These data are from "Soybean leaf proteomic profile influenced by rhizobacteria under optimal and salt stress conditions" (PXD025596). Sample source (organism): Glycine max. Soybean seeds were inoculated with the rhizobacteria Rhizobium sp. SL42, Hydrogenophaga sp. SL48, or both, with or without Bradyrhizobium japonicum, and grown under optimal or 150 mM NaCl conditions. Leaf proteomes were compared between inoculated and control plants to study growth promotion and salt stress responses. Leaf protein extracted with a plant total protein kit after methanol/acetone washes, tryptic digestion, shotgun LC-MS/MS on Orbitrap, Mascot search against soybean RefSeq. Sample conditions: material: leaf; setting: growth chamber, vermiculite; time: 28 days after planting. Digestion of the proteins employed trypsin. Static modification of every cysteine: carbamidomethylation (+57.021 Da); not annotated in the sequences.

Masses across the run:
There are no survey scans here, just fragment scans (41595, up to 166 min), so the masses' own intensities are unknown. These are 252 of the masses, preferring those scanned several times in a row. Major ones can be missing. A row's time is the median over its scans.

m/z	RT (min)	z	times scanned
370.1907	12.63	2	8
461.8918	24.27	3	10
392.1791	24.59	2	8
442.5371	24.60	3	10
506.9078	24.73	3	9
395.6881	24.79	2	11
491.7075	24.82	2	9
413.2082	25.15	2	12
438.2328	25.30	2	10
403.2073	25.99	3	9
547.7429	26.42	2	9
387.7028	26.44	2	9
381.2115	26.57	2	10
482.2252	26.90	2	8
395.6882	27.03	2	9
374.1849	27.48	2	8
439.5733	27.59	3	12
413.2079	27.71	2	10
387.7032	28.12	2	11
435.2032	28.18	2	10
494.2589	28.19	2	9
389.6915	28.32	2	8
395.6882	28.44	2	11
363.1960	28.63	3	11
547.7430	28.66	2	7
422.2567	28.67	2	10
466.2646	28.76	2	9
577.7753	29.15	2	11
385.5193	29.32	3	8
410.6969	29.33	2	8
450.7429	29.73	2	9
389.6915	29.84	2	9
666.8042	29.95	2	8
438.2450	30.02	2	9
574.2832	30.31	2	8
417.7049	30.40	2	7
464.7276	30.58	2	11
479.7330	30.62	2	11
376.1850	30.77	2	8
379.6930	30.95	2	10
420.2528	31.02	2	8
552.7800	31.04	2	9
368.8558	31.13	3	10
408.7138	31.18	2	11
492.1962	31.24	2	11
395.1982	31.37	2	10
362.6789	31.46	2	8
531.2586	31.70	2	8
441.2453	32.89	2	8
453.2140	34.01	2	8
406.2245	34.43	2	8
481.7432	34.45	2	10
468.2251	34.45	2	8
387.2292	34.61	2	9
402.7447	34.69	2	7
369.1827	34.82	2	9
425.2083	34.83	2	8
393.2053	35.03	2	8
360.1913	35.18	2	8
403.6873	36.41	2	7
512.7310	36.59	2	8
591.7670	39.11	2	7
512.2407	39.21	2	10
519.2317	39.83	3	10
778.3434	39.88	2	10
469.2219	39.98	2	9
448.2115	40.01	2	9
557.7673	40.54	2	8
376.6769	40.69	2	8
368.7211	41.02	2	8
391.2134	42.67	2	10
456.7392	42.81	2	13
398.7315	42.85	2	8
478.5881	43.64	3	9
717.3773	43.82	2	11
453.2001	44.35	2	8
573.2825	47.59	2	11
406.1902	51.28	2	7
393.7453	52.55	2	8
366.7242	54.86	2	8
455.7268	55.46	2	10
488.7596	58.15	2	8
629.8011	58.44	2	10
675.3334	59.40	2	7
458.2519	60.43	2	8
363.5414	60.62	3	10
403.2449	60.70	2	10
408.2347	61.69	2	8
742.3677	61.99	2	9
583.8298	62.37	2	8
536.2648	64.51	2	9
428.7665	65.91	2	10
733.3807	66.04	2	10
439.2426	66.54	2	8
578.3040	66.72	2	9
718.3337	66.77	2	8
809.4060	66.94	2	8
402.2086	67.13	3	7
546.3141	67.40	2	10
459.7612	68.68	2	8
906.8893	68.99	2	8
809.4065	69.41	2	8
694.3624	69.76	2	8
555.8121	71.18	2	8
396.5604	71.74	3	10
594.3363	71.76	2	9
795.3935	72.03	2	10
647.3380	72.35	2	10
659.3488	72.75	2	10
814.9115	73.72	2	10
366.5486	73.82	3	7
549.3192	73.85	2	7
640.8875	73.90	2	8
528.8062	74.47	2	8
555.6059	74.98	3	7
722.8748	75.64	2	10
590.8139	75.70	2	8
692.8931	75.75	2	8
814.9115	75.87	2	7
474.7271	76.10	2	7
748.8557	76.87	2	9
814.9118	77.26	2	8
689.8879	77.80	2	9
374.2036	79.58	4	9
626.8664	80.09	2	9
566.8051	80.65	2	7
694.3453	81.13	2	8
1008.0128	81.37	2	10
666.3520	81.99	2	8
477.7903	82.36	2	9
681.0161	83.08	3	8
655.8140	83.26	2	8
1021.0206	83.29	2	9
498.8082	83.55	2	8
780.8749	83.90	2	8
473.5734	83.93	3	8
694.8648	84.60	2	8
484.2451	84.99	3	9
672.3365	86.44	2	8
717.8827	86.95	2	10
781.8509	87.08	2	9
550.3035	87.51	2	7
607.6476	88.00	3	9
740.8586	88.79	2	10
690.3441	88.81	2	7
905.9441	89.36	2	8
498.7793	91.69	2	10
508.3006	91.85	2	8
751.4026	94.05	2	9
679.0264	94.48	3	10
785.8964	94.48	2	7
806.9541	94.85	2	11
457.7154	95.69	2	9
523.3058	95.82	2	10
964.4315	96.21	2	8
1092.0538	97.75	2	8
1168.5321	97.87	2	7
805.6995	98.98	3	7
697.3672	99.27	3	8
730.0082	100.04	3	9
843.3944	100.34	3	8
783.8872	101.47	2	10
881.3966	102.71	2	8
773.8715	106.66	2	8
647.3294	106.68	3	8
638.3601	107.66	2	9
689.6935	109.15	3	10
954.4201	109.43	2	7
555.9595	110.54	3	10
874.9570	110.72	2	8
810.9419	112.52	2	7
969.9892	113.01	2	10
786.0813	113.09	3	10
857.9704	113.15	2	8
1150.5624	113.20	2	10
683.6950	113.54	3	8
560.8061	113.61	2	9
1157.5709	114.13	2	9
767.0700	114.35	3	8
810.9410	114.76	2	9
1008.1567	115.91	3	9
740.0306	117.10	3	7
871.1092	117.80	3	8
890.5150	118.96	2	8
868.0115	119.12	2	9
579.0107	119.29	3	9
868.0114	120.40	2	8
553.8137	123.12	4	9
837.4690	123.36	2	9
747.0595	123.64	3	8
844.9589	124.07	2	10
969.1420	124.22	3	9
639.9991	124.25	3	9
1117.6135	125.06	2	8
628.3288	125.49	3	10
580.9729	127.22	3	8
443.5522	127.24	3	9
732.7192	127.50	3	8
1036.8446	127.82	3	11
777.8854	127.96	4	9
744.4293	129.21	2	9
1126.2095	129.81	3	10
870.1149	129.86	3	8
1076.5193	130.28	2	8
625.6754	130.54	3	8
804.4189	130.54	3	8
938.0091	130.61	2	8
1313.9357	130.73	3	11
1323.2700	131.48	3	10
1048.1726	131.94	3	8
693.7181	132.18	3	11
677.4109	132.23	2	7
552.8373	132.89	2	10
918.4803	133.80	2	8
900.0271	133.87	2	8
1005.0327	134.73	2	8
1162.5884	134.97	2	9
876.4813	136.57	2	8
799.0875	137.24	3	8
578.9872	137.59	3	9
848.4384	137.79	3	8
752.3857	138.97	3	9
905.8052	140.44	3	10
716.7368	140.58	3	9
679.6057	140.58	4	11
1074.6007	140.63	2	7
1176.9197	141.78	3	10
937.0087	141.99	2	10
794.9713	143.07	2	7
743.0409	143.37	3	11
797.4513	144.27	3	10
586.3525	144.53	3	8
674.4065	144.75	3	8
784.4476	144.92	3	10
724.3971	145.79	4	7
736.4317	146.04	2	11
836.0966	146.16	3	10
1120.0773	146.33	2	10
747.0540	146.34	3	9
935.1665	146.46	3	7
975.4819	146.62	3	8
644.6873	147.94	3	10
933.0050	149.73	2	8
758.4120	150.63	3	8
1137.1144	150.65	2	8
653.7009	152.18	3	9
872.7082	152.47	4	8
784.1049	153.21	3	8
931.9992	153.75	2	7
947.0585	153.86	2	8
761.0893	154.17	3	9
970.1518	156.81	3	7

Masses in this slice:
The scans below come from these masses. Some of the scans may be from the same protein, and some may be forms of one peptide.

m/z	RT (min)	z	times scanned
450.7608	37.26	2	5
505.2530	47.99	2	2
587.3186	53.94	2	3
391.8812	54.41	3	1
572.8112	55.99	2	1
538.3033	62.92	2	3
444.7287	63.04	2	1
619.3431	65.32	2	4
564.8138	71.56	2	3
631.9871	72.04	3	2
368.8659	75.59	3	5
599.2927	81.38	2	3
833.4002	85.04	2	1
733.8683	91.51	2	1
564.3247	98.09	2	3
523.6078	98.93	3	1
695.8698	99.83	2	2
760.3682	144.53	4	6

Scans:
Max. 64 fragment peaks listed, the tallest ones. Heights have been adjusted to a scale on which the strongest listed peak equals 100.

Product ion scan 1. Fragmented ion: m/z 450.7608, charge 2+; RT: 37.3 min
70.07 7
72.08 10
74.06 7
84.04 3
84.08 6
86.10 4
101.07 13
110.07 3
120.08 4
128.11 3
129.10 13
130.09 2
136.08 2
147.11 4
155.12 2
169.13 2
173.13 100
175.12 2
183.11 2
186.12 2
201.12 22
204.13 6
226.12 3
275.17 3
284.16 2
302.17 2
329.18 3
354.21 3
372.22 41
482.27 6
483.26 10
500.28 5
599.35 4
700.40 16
Assignment: TVTVQPAGK
Probability: 0.99
Peak assignments:
m/z 173.13: a2
m/z 372.22: y4
m/z 201.12: b2
m/z 700.40: y7
m/z 101.07: imm(Q)
m/z 129.10: y1-H2O
m/z 483.26: y5-NH3
m/z 72.08: imm(V)
m/z 74.06: a1
m/z 70.07: imm(P)
m/z 84.08: imm(K-NH3)
m/z 204.13: y2
m/z 500.28: y5
m/z 147.11: y1
m/z 599.35: y6
m/z 84.04: imm(Q-NH3)
m/z 354.21: y4-H2O
m/z 329.18: internal TVQ
m/z 275.17: y3
m/z 226.12: internal QP
m/z 284.16: b3-H2O
m/z 302.17: b3
m/z 186.12: y2-H2O
m/z 183.11: b2-H2O
m/z 130.09: y1-NH3

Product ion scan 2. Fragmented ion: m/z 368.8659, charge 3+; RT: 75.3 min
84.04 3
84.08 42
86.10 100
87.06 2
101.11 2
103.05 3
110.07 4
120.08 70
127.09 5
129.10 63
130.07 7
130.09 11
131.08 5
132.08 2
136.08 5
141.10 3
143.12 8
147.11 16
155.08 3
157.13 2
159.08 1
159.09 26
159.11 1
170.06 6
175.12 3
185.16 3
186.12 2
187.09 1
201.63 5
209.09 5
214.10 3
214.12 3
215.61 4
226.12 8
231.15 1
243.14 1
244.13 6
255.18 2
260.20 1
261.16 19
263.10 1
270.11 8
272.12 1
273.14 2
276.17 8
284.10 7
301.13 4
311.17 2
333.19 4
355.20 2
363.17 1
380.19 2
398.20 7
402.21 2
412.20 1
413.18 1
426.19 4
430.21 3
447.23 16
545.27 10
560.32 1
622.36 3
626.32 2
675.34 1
Assignment: FKGPDIWNK
Probability: 0.99
Peak assignments:
m/z 86.10: imm(L/I)
m/z 120.08: imm(F)
m/z 129.10: y1-H2O
m/z 84.08: imm(K-NH3)
m/z 159.09: imm(W)
m/z 261.16: y2
m/z 147.11: y1
m/z 447.23: y3
m/z 130.09: y1-NH3
m/z 545.27: b5
m/z 276.17: b2
m/z 270.11: internal GPD
m/z 398.20: internal KGPD
m/z 244.13: y2-NH3
m/z 127.09: internal GP-CO
m/z 131.08: y2 2+
m/z 301.13: internal WN
m/z 333.19: b3
m/z 215.61: y3-NH3 2+
m/z 430.21: y3-NH3
m/z 155.08: internal GP
m/z 186.12: internal KG
m/z 101.11: imm(K)
m/z 273.14: b5 2+
m/z 87.06: imm(N)
m/z 243.14: y2-H2O
m/z 560.32: y4
m/z 675.34: y5

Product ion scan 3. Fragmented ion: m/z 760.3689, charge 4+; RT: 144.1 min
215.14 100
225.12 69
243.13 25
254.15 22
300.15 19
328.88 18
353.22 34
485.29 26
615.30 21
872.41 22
Assignment: TIVEWARYCYSDCHLDVWIDPVLK
Probability: 0.60
Peak assignments:
m/z 215.14: b2
m/z 485.29: y8 2+

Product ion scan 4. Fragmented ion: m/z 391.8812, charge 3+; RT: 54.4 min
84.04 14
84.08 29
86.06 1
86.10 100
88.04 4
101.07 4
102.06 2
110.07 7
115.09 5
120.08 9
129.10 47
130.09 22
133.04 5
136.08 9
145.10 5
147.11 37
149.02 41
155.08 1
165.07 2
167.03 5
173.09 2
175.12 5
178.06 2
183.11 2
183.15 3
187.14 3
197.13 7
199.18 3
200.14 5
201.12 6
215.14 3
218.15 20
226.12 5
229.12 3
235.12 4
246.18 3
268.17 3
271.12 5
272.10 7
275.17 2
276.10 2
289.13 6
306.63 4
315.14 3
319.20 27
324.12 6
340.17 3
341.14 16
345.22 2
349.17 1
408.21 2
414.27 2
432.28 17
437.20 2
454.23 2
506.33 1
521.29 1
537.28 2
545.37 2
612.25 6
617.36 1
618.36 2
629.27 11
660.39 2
Assignment: CKPQDIITAK
Probability: 0.99
Peak assignments:
m/z 86.10: imm(L/I)
m/z 129.10: y1-H2O
m/z 147.11: y1
m/z 84.08: imm(K-NH3)
m/z 319.20: y3
m/z 130.09: y1-NH3
m/z 218.15: y2
m/z 432.28: y4
m/z 341.14: internal PQD
m/z 84.04: imm(Q-NH3)
m/z 629.27: b5
m/z 197.13: internal IT-H2O
m/z 272.10: b2-NH3
m/z 289.13: b2
m/z 201.12: y2-NH3
m/z 612.25: b5-NH3
m/z 271.12: b2-H2O
m/z 226.12: internal PQ
m/z 133.04: a1
m/z 200.14: y2-H2O
m/z 145.10: internal TA-CO
m/z 101.07: imm(Q)
m/z 88.04: imm(D)
m/z 306.63: b5-NH3 2+
m/z 315.14: b5 2+
m/z 187.14: internal IT-CO
m/z 229.12: internal DI
m/z 215.14: internal IT
m/z 454.23: internal PQDI
m/z 414.27: y4-H2O
m/z 660.39: y6
m/z 173.09: internal TA
m/z 545.37: y5
m/z 155.08: internal TA-H2O

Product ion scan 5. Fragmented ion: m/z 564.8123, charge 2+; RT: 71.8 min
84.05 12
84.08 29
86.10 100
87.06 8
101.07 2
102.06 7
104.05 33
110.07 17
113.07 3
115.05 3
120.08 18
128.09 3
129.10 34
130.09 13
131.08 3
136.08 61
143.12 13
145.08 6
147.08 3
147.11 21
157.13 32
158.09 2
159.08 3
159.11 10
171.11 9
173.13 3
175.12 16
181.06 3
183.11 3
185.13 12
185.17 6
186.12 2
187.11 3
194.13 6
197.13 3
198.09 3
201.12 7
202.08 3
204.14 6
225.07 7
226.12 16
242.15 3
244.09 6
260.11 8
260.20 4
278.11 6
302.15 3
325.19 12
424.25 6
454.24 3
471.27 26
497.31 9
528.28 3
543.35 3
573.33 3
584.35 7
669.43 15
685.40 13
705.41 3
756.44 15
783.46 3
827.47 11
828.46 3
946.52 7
Assignment: LGMAATIPQAR
Probability: 0.99
Peak assignments:
m/z 86.10: imm(L/I)
m/z 104.05: imm(M)
m/z 471.27: y4
m/z 175.12: y1
m/z 756.44: y7
m/z 143.12: a2
m/z 685.40: y6
m/z 84.05: imm(Q-NH3)
m/z 827.47: y8
m/z 171.11: b2
m/z 260.11: internal GMA
m/z 584.35: y5
m/z 302.15: b3
m/z 454.24: y4-NH3
m/z 101.07: imm(Q)
m/z 158.09: y1-NH3

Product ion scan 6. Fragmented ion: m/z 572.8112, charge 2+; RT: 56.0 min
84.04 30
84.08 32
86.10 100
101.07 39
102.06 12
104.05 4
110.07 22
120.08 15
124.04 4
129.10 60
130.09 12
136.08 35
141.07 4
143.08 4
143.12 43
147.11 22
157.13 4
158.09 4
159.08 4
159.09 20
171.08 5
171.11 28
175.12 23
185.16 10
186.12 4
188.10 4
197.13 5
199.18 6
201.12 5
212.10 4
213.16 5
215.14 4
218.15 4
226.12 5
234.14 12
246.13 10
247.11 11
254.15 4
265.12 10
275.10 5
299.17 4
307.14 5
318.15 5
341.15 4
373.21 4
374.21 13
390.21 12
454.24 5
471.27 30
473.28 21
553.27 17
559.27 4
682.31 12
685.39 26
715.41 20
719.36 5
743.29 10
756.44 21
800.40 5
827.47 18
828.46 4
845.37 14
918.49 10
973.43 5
Relative to scan 5, this peptide measures about 16.00 Da heavier. Shared peaks include scan 5's b2, y1, y4, y6, y7 and y8. Moved by the same mass: scan 5's b3 to 318.15.
Assignment: LGM[+15.9949]AATIPQAR
Probability: 0.99
Peak assignments:
m/z 86.10: imm(L/I)
m/z 143.12: a2
m/z 101.07: imm(Q)
m/z 84.04: imm(Q-NH3)
m/z 471.27: y4
m/z 171.11: b2
m/z 685.39: y6
m/z 175.12: y1
m/z 756.44: y7
m/z 827.47: y8
m/z 374.21: y3
m/z 318.15: b3
m/z 454.24: y4-NH3
m/z 104.05: imm(M)
m/z 158.09: y1-NH3
m/z 254.15: b3-CH4SO

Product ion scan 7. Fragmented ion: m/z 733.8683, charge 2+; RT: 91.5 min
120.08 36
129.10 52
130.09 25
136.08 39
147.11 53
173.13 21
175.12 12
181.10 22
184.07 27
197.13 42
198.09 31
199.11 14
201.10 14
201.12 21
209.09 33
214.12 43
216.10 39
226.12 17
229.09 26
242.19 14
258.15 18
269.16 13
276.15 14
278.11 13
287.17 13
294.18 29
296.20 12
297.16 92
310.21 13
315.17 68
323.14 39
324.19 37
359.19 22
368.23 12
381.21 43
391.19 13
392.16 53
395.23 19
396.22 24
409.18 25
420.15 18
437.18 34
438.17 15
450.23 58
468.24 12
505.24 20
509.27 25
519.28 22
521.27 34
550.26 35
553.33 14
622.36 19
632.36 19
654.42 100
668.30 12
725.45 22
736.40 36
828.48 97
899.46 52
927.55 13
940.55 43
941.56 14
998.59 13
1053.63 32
Assignment: EPNNLYNLNTFK
Probability: 0.99
Peak assignments:
m/z 450.23: y7 2+
m/z 147.11: y1
m/z 129.10: y1-H2O
m/z 899.46: y7
m/z 136.08: imm(Y)
m/z 323.14: b3-H2O
m/z 736.40: y6
m/z 120.08: imm(F)
m/z 550.26: b5-H2O
m/z 437.18: b4-H2O
m/z 209.09: b2-H2O
m/z 294.18: y2
m/z 509.27: y4
m/z 130.09: y1-NH3
m/z 505.24: internal NNLY
m/z 395.23: y3
m/z 622.36: y5
m/z 438.17: b4-NH3
m/z 199.11: a2

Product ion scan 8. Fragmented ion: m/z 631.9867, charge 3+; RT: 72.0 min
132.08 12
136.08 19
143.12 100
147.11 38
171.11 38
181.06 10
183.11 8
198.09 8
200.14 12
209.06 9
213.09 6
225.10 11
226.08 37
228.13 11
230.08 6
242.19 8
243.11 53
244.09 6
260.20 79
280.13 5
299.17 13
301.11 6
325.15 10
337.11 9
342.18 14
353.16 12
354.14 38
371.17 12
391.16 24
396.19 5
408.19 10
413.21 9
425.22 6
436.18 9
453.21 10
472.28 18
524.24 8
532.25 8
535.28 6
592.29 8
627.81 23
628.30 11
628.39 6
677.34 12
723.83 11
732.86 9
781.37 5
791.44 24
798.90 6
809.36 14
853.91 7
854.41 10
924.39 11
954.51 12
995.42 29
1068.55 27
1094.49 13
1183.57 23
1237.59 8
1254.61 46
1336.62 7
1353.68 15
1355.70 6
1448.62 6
Assignment: AVQNQVADNYYRPDLK
Probability: 0.99
Peak assignments:
m/z 143.12: a2
m/z 260.20: y2
m/z 243.11: internal QN
m/z 1254.61: y10
m/z 171.11: b2
m/z 147.11: y1
m/z 1068.55: y8
m/z 791.44: y6
m/z 627.81: y10 2+
m/z 1183.57: y9
m/z 136.08: imm(Y)
m/z 472.28: y4
m/z 1353.68: y11
m/z 342.18: internal VQN
m/z 299.17: b3
m/z 954.51: y7
m/z 200.14: internal VQ-CO
m/z 371.17: internal QNQ
m/z 677.34: y11 2+
m/z 228.13: internal VQ
m/z 413.21: b4
m/z 732.86: y12-NH3 2+
m/z 524.24: b5-NH3
m/z 532.25: internal YRPD
m/z 242.19: y2-H2O
m/z 592.29: y9 2+
m/z 1237.59: y10-NH3
m/z 853.91: y14-NH3 2+
m/z 301.11: internal ADN
m/z 213.09: internal PD
m/z 230.08: internal DN
m/z 396.19: b4-NH3

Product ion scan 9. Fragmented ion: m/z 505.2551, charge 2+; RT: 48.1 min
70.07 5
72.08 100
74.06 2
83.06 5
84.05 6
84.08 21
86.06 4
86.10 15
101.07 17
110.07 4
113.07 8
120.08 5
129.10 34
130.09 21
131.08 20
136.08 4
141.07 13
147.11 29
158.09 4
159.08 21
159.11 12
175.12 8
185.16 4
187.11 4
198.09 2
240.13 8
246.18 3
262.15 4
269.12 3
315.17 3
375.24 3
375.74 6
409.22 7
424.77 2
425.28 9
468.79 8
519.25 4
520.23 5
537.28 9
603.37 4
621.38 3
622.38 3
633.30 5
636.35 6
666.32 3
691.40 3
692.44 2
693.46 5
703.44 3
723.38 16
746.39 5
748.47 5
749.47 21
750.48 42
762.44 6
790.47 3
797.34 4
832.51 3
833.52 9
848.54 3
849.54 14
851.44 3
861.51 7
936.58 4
Assignment: GTQSVQFSR
Probability: 0.99
Peak assignments:
m/z 72.08: imm(V)
m/z 159.08: b2
m/z 131.08: a2
m/z 101.07: imm(Q)
m/z 723.38: y6
m/z 141.07: b2-H2O
m/z 537.28: y4
m/z 175.12: y1
m/z 409.22: y3
m/z 84.05: imm(Q-NH3)
m/z 636.35: y5
m/z 120.08: imm(F)
m/z 262.15: y2
m/z 158.09: y1-NH3
m/z 315.17: internal QSV
m/z 851.44: y7
m/z 269.12: b3-H2O
m/z 74.06: imm(T)

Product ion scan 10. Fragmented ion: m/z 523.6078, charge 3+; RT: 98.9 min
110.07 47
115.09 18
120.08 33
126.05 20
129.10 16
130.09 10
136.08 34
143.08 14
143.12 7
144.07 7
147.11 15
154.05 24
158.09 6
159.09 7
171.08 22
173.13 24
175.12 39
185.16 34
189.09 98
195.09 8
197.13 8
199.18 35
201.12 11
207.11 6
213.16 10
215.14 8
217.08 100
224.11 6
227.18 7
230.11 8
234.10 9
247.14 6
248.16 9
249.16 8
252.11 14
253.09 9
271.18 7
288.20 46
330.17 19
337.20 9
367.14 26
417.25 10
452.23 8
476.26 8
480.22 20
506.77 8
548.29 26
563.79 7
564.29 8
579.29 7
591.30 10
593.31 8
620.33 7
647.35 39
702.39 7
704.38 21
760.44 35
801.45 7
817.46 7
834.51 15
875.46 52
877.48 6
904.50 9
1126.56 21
Assignment: SELIGGHDIVMELR
Probability: 0.99
Peak assignments:
m/z 217.08: b2
m/z 189.09: a2
m/z 875.46: y7
m/z 110.07: imm(H)
m/z 288.20: y2
m/z 175.12: y1
m/z 647.35: y5
m/z 199.18: internal LI-CO
m/z 760.44: y6
m/z 185.16: internal IV-CO
m/z 367.14: internal GGHD
m/z 548.29: y4
m/z 1126.56: y10
m/z 330.17: b3
m/z 252.11: internal GGH
m/z 417.25: y3
m/z 213.16: internal IV
m/z 253.09: internal HD
m/z 506.77: y8 2+
m/z 564.29: y10 2+ M+1
m/z 195.09: internal GH
m/z 563.79: y10 2+
m/z 227.18: internal LI
m/z 271.18: y2-NH3
m/z 620.33: y11 2+
m/z 158.09: y1-NH3

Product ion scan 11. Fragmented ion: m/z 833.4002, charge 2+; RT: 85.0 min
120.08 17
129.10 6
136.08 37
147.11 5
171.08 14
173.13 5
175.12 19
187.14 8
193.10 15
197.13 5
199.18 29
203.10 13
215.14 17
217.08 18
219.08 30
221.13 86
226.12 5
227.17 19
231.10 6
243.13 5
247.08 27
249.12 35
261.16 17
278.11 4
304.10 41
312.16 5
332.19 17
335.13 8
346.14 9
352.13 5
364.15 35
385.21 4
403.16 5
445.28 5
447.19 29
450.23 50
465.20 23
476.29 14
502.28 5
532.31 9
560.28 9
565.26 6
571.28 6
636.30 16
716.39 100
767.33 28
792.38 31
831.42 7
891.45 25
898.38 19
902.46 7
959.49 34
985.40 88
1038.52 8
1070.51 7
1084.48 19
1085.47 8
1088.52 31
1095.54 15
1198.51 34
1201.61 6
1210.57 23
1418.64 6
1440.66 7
Assignment: TFDTLEGADPSSLANK
Probability: 0.99
Peak assignments:
m/z 716.39: y7
m/z 221.13: a2
m/z 249.12: b2
m/z 364.15: b3
m/z 959.49: y10
m/z 1088.52: y11
m/z 447.19: b4-H2O
m/z 465.20: b4
m/z 120.08: imm(F)
m/z 332.19: y3
m/z 261.16: y2
m/z 346.14: b3-H2O
m/z 560.28: b5-H2O
m/z 532.31: y5
m/z 902.46: y9
m/z 1070.51: y11-H2O
m/z 831.42: y8
m/z 129.10: y1-H2O
m/z 1201.61: y12
m/z 445.28: y4
m/z 147.11: y1
m/z 385.21: internal PSSL
Apparently also in the isolation window: DMGYNVSMMADSTSR/2 at m/z 832.84, with y1 175.12, b2 247.08, b3 304.10, y4 450.23, y5 565.26, y6 636.30, y7 767.33, y8 898.38, y9 985.40, y10 1084.48

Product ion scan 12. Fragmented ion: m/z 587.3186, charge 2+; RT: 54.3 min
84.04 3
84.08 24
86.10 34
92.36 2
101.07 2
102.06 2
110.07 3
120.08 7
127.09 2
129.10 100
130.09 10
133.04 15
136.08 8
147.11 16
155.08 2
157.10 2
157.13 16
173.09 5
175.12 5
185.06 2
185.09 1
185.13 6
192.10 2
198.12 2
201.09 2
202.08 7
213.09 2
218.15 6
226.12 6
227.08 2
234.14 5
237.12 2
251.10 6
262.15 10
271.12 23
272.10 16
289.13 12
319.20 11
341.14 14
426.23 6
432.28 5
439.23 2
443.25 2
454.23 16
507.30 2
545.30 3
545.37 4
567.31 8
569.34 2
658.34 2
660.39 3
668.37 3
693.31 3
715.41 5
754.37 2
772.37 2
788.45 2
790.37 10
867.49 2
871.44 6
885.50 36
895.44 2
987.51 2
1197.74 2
Same neutral mass as scan 4, at another charge and at about the same time. Shared peaks include that scan's b2, y1, y2, y3, y4, y5 and y6.
Assignment: CKPQDIITAK
Probability: 0.99
Peak assignments:
m/z 129.10: y1-H2O
m/z 885.50: y8
m/z 86.10: imm(L/I)
m/z 84.08: imm(K-NH3)
m/z 271.12: b2-H2O
m/z 272.10: b2-NH3
m/z 147.11: y1
m/z 454.23: internal PQDI
m/z 133.04: a1
m/z 341.14: internal PQD
m/z 289.13: b2
m/z 319.20: y3
m/z 130.09: y1-NH3
m/z 567.31: internal PQDII
m/z 218.15: y2
m/z 432.28: y4
m/z 545.37: y5
m/z 668.37: internal PQDIIT
m/z 84.04: imm(Q-NH3)
m/z 660.39: y6
m/z 788.45: y7
m/z 443.25: y8 2+
m/z 867.49: y8-H2O
m/z 101.07: imm(Q)
m/z 507.30: y9 2+

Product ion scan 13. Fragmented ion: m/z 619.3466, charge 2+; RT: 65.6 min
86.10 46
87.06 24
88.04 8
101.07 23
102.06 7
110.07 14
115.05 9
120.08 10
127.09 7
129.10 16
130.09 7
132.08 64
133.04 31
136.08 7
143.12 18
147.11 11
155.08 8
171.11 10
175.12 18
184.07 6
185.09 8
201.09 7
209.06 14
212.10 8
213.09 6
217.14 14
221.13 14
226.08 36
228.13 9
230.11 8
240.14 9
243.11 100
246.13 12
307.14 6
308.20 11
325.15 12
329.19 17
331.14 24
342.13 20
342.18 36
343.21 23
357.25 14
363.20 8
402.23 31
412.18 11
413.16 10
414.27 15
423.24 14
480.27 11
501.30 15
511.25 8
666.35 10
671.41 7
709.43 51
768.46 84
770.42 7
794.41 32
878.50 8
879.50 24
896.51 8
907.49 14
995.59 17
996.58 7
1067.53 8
Assignment: NQVQPGLSGPLK
Probability: 0.99
Peak assignments:
m/z 243.11: b2
m/z 768.46: y8
m/z 86.10: imm(L/I)
m/z 226.08: b2-NH3
m/z 342.18: b3
m/z 879.50: y9-NH3
m/z 87.06: a1
m/z 101.07: imm(Q)
m/z 143.12: internal GL-CO
m/z 995.59: y10
m/z 129.10: y1-H2O
m/z 501.30: y5
m/z 414.27: y4
m/z 357.25: y3
m/z 325.15: b3-NH3
m/z 147.11: y1
m/z 171.11: internal GL
m/z 228.13: internal QV
m/z 155.08: internal PG
m/z 896.51: y9
m/z 878.50: y9-H2O
m/z 130.09: y1-NH3
m/z 671.41: y7
m/z 127.09: internal PG-CO

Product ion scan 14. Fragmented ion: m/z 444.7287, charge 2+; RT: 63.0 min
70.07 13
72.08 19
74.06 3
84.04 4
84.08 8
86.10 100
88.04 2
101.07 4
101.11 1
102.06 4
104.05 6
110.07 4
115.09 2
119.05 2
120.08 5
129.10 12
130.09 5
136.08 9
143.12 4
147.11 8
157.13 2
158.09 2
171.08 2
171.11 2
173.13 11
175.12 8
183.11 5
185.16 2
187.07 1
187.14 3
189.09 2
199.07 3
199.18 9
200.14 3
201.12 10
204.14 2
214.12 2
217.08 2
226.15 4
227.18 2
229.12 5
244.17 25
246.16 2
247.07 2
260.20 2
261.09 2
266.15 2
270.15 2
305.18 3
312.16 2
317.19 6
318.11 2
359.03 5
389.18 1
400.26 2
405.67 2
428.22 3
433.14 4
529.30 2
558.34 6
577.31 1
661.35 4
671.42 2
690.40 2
Assignment: LDMEGVPK
Probability: 0.99
Peak assignments:
m/z 86.10: imm(L/I)
m/z 244.17: y2
m/z 72.08: imm(V)
m/z 70.07: imm(P)
m/z 129.10: y1-H2O
m/z 201.12: a2
m/z 147.11: y1
m/z 84.08: imm(K-NH3)
m/z 104.05: imm(M)
m/z 130.09: y1-NH3
m/z 229.12: b2
m/z 84.04: imm(E-H2O)
m/z 433.14: internal DMEG
m/z 102.06: imm(E)
m/z 226.15: y2-H2O
m/z 318.11: internal MEG
m/z 247.07: internal DM
m/z 88.04: imm(D)
m/z 529.30: y5
m/z 400.26: y4
m/z 261.09: internal ME
m/z 101.11: imm(K)
m/z 187.07: internal EG

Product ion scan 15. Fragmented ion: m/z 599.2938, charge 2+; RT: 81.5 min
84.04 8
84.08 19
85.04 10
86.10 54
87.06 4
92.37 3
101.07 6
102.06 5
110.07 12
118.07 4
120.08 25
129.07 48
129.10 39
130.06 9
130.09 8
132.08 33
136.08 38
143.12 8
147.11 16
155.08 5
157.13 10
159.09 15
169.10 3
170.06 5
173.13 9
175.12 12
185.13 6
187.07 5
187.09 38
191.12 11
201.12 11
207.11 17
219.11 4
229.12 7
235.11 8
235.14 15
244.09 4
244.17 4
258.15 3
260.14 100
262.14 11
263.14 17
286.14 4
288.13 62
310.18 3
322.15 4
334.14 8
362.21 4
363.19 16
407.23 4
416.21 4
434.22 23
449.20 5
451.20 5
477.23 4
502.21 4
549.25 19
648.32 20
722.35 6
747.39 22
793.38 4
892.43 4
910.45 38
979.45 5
Assignment: TWYVVDATDK
Probability: 0.99
Peak assignments:
m/z 260.14: a2
m/z 288.13: b2
m/z 129.10: y1-H2O
m/z 136.08: imm(Y)
m/z 910.45: y8
m/z 434.22: y4
m/z 747.39: y7
m/z 648.32: y6
m/z 84.08: imm(K-NH3)
m/z 549.25: y5
m/z 263.14: internal YV
m/z 363.19: y3
m/z 147.11: y1
m/z 159.09: imm(W)
m/z 235.14: internal YV-CO
m/z 262.14: y2
m/z 130.09: y1-NH3
m/z 451.20: b3
m/z 187.07: internal DA
m/z 416.21: y4-H2O
m/z 362.21: internal YVV
m/z 286.14: internal VDA

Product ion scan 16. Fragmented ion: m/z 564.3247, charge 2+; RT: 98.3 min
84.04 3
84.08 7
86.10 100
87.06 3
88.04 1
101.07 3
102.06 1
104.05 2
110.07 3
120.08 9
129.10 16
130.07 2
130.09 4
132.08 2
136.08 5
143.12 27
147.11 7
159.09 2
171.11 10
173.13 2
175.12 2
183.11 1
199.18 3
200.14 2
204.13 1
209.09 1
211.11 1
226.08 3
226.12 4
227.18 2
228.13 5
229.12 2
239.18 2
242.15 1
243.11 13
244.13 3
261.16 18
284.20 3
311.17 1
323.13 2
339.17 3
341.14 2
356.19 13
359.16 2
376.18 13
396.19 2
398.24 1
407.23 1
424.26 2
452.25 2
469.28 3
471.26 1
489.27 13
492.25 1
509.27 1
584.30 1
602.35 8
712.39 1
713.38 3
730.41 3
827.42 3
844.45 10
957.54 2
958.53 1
Assignment: GLINQIIDNK
Probability: 0.99
Peak assignments:
m/z 86.10: imm(L/I)
m/z 143.12: a2
m/z 261.16: y2
m/z 129.10: y1-H2O
m/z 376.18: y3
m/z 489.27: y4
m/z 356.19: internal INQ
m/z 243.11: internal NQ
m/z 171.11: b2
m/z 844.45: y7
m/z 602.35: y5
m/z 147.11: y1
m/z 84.08: imm(K-NH3)
m/z 228.13: internal IN
m/z 130.09: y1-NH3
m/z 101.07: imm(Q)
m/z 199.18: internal LI-CO
m/z 244.13: y2-NH3
m/z 84.04: imm(Q-NH3)
m/z 730.41: y6
m/z 284.20: b3
m/z 713.38: y6-NH3
m/z 87.06: imm(N)
m/z 827.42: y7-NH3
m/z 469.28: internal LINQ
m/z 957.54: y8
m/z 227.18: internal LI
m/z 359.16: y3-NH3
m/z 200.14: internal IN-CO
m/z 229.12: internal ID
m/z 242.15: internal QI
m/z 509.27: b5-NH3
m/z 88.04: imm(D)
m/z 398.24: b4
m/z 471.26: y4-H2O
m/z 712.39: y6-H2O

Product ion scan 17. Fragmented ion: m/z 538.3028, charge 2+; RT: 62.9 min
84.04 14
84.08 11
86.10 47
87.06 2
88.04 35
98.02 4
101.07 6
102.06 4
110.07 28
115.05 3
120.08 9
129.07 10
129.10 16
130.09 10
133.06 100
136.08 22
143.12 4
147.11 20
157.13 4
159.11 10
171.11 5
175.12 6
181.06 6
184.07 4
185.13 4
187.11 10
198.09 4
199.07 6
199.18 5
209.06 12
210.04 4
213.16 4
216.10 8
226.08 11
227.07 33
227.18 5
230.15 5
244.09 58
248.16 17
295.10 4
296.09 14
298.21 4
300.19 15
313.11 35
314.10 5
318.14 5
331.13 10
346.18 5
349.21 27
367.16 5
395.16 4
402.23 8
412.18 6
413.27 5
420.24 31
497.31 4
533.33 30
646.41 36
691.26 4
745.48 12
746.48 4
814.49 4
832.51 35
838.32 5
Assignment: DQSVLLATTK
Probability: 0.99
Peak assignments:
m/z 244.09: b2
m/z 86.10: imm(L/I)
m/z 646.41: y6
m/z 88.04: a1
m/z 313.11: b3-H2O
m/z 832.51: y8
m/z 227.07: b2-NH3
m/z 420.24: y4
m/z 533.33: y5
m/z 349.21: y3
m/z 147.11: y1
m/z 248.16: y2
m/z 129.10: y1-H2O
m/z 300.19: internal SVL
m/z 84.04: imm(Q-NH3)
m/z 745.48: y7
m/z 84.08: imm(K-NH3)
m/z 226.08: b2-H2O
m/z 331.13: b3
m/z 130.09: y1-NH3
m/z 159.11: internal SV-CO
m/z 187.11: internal SV
m/z 216.10: a2
m/z 402.23: y4-H2O
m/z 101.07: imm(Q)
m/z 412.18: b4-H2O
m/z 227.18: internal LL
m/z 314.10: b3-NH3
m/z 230.15: y2-H2O
m/z 413.27: internal SVLL
m/z 199.18: internal LL-CO
m/z 298.21: internal LLA
m/z 185.13: internal LA
m/z 213.16: internal VL
m/z 157.13: internal LA-CO

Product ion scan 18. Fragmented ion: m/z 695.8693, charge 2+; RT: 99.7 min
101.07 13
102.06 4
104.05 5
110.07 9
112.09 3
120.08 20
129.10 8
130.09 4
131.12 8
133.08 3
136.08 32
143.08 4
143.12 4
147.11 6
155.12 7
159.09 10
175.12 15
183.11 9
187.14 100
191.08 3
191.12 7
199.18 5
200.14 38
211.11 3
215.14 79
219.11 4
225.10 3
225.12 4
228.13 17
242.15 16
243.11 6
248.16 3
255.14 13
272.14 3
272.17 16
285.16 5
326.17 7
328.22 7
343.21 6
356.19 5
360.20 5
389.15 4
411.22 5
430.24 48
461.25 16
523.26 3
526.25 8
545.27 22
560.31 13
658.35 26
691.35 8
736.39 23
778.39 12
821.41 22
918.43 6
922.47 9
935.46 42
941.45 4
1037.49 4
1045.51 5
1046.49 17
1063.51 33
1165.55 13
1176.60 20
Assignment: TLIQNYLDSAPR
Probability: 0.99
Peak assignments:
m/z 187.14: a2
m/z 215.14: b2
m/z 430.24: y4
m/z 935.46: y8
m/z 1063.51: y9
m/z 136.08: imm(Y)
m/z 658.35: y6
m/z 545.27: y5
m/z 821.41: y7
m/z 1176.60: y10
m/z 1046.49: y9-NH3
m/z 272.17: y2
m/z 242.15: internal IQ
m/z 175.12: y1
m/z 101.07: imm(Q)
m/z 255.14: y2-NH3
m/z 328.22: b3
m/z 343.21: y3
m/z 918.43: y8-NH3
m/z 243.11: internal QN
m/z 1045.51: y9-H2O
m/z 356.19: internal IQN
m/z 523.26: y9-H2O 2+
m/z 112.09: imm(R-NH3)

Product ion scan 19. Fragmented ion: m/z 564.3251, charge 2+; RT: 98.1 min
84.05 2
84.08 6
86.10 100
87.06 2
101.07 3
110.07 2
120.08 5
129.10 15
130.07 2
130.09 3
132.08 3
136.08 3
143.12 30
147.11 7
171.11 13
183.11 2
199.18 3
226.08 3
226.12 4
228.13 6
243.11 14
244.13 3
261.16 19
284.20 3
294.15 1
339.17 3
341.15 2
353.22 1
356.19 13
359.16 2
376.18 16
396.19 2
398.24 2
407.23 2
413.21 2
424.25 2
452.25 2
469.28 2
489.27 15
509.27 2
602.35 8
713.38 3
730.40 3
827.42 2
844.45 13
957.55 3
The same precursor as scan 16 and at about the same time. Recurring here: scan 16's b4, y1, y2, y3, y4, y5, y6 and y7.
Assignment: GLINQIIDNK
Probability: 0.99
Peak assignments:
m/z 86.10: imm(L/I)
m/z 143.12: a2
m/z 261.16: y2
m/z 376.18: y3
m/z 489.27: y4
m/z 129.10: y1-H2O
m/z 243.11: internal NQ
m/z 356.19: internal INQ
m/z 171.11: b2
m/z 844.45: y7
m/z 602.35: y5
m/z 147.11: y1
m/z 84.08: imm(K-NH3)
m/z 228.13: internal IN
m/z 244.13: y2-NH3
m/z 101.07: imm(Q)
m/z 730.40: y6
m/z 713.38: y6-NH3
m/z 130.09: y1-NH3
m/z 284.20: b3
m/z 87.06: imm(N)
m/z 469.28: internal LINQ
m/z 509.27: b5-NH3
m/z 827.42: y7-NH3
m/z 84.05: imm(Q-NH3)
m/z 398.24: b4
m/z 359.16: y3-NH3

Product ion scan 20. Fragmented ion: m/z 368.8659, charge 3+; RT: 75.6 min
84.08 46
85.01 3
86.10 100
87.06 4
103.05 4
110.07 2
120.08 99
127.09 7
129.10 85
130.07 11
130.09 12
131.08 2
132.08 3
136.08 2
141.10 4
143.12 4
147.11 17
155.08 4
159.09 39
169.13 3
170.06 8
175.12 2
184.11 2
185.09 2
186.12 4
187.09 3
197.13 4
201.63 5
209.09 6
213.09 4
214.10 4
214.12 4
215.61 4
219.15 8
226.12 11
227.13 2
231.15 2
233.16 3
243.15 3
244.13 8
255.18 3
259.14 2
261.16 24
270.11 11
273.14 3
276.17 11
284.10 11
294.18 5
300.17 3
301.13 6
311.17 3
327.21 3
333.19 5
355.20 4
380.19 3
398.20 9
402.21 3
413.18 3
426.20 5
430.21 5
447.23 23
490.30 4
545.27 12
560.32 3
Same precursor as scan 2 and at about the same time. The peaks in common include scan 2's b3, b5, b5 2+, y1, y2, y2 2+, y3 and y4.
Assignment: FKGPDIWNK
Probability: 0.99
Peak assignments:
m/z 86.10: imm(L/I)
m/z 120.08: imm(F)
m/z 129.10: y1-H2O
m/z 84.08: imm(K-NH3)
m/z 159.09: imm(W)
m/z 261.16: y2
m/z 447.23: y3
m/z 147.11: y1
m/z 130.09: y1-NH3
m/z 545.27: b5
m/z 270.11: internal GPD
m/z 276.17: b2
m/z 398.20: internal KGPD
m/z 244.13: y2-NH3
m/z 127.09: internal GP-CO
m/z 301.13: internal WN
m/z 430.21: y3-NH3
m/z 333.19: b3
m/z 87.06: imm(N)
m/z 155.08: internal GP
m/z 213.09: internal PD
m/z 215.61: y3-NH3 2+
m/z 186.12: internal KG
m/z 243.15: y2-H2O
m/z 300.17: internal IW
m/z 273.14: b5 2+
m/z 560.32: y4
m/z 259.14: b2-NH3
m/z 131.08: y2 2+
m/z 185.09: internal PD-CO

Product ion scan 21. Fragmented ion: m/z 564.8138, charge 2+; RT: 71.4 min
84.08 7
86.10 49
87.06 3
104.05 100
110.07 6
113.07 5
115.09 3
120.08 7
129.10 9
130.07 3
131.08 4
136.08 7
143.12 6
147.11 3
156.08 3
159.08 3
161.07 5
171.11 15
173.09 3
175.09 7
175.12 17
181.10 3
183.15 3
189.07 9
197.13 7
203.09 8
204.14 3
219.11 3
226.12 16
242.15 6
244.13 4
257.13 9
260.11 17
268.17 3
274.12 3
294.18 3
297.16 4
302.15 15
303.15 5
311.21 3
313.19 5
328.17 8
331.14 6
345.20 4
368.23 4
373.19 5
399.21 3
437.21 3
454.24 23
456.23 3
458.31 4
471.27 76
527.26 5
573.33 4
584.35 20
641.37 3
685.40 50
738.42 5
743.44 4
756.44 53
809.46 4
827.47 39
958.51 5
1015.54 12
The same precursor as scan 5 and at about the same time. The peaks in common include scan 5's b2, b3, y1, y4, y5, y6, y7 and y8.
Assignment: LGMAATIPQAR
Probability: 0.99
Peak assignments:
m/z 104.05: imm(M)
m/z 471.27: y4
m/z 756.44: y7
m/z 685.40: y6
m/z 86.10: imm(L/I)
m/z 827.47: y8
m/z 454.24: y4-NH3
m/z 584.35: y5
m/z 260.11: internal GMA
m/z 175.12: y1
m/z 226.12: internal PQ
m/z 171.11: b2
m/z 302.15: b3
m/z 1015.54: y10
m/z 189.07: internal GM
m/z 203.09: internal MA
m/z 175.09: internal MA-CO
m/z 143.12: a2
m/z 331.14: internal GMAA
m/z 527.26: b6-H2O
m/z 373.19: b4
m/z 958.51: y9
m/z 161.07: internal GM-CO
m/z 738.42: y7-H2O
m/z 297.16: internal PQA
m/z 244.13: internal AAT
m/z 345.20: a4
m/z 809.46: y8-H2O
m/z 274.12: internal MAA
m/z 173.09: internal AT

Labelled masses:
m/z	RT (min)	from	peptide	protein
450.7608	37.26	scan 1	TVTVQPAGK	Ribosomal eL28/Mak16 domain-containing protein (I1MCX7)
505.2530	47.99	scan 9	GTQSVQFSR	Ribosomal eL28/Mak16 domain-containing protein (I1MCX7)
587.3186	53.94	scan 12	CKPQDIITAK	rps4
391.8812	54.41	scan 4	CKPQDIITAK	rps4
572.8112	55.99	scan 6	LGM[+15.9949]AATIPQAR	rps4
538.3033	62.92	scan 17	DQSVLLATTK	Ribosomal eL28/Mak16 domain-containing protein (I1MCX7)
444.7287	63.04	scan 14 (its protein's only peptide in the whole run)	LDMEGVPK	Aldose 1-epimerase (I1KJ59) (rests on one peptide)
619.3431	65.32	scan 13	NQVQPGLSGPLK	Thioredoxin domain-containing protein (I1M0B5)
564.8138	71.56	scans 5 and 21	LGMAATIPQAR	rps4
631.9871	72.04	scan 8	AVQNQVADNYYRPDLK	Ribosomal eL28/Mak16 domain-containing protein (I1MCX7)
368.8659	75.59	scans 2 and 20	FKGPDIWNK	Large ribosomal subunit protein uL13c (I1MID7)
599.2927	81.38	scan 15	TWYVVDATDK	Large ribosomal subunit protein uL13c (I1MID7)
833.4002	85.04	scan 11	TFDTLEGADPSSLANK	Thioredoxin domain-containing protein (I1M0B5)
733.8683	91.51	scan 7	EPNNLYNLNTFK	Ribosomal eL28/Mak16 domain-containing protein (I1MCX7)
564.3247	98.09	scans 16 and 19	GLINQIIDNK	rps4
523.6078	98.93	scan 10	SELIGGHDIVMELR	Thioredoxin domain-containing protein (I1M0B5)
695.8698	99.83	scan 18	TLIQNYLDSAPR	rps4
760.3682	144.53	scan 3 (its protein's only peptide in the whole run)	TIVEWARYCYSDCHLDVWIDPVLK (uncertain)	Protein kinase domain-containing protein (I1K9F2), if the peptide is right (rests on one peptide)

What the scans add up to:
- Scans 1, 7, 8, 9 and 17: 5 peptides of Ribosomal eL28/Mak16 domain-containing protein (GLYMA_15G022700, I1MCX7). These scans cover residues 27-47, 56-74 and 100-115 of its 150 residues.
- Scans 2, 15 and 20: 2 peptides of Large ribosomal subunit protein uL13c (LOC100305981, I1MID7). These scans cover residues 83-91 and 106-115 of its 243 residues.
- Scans 4, 5, 6, 12, 16, 18, 19 and 21: 4 peptides of Small ribosomal subunit protein uS4c (rps4, Q2PMU5). These scans cover residues 98-108, 130-139, 146-157 and 173-182 of its 201 residues.
- Scans 10, 11 and 13: 3 peptides of Thioredoxin domain-containing protein (LOC100784787, I1M0B5). These scans cover residues 86-101, 146-157 and 466-479 of its 490 residues.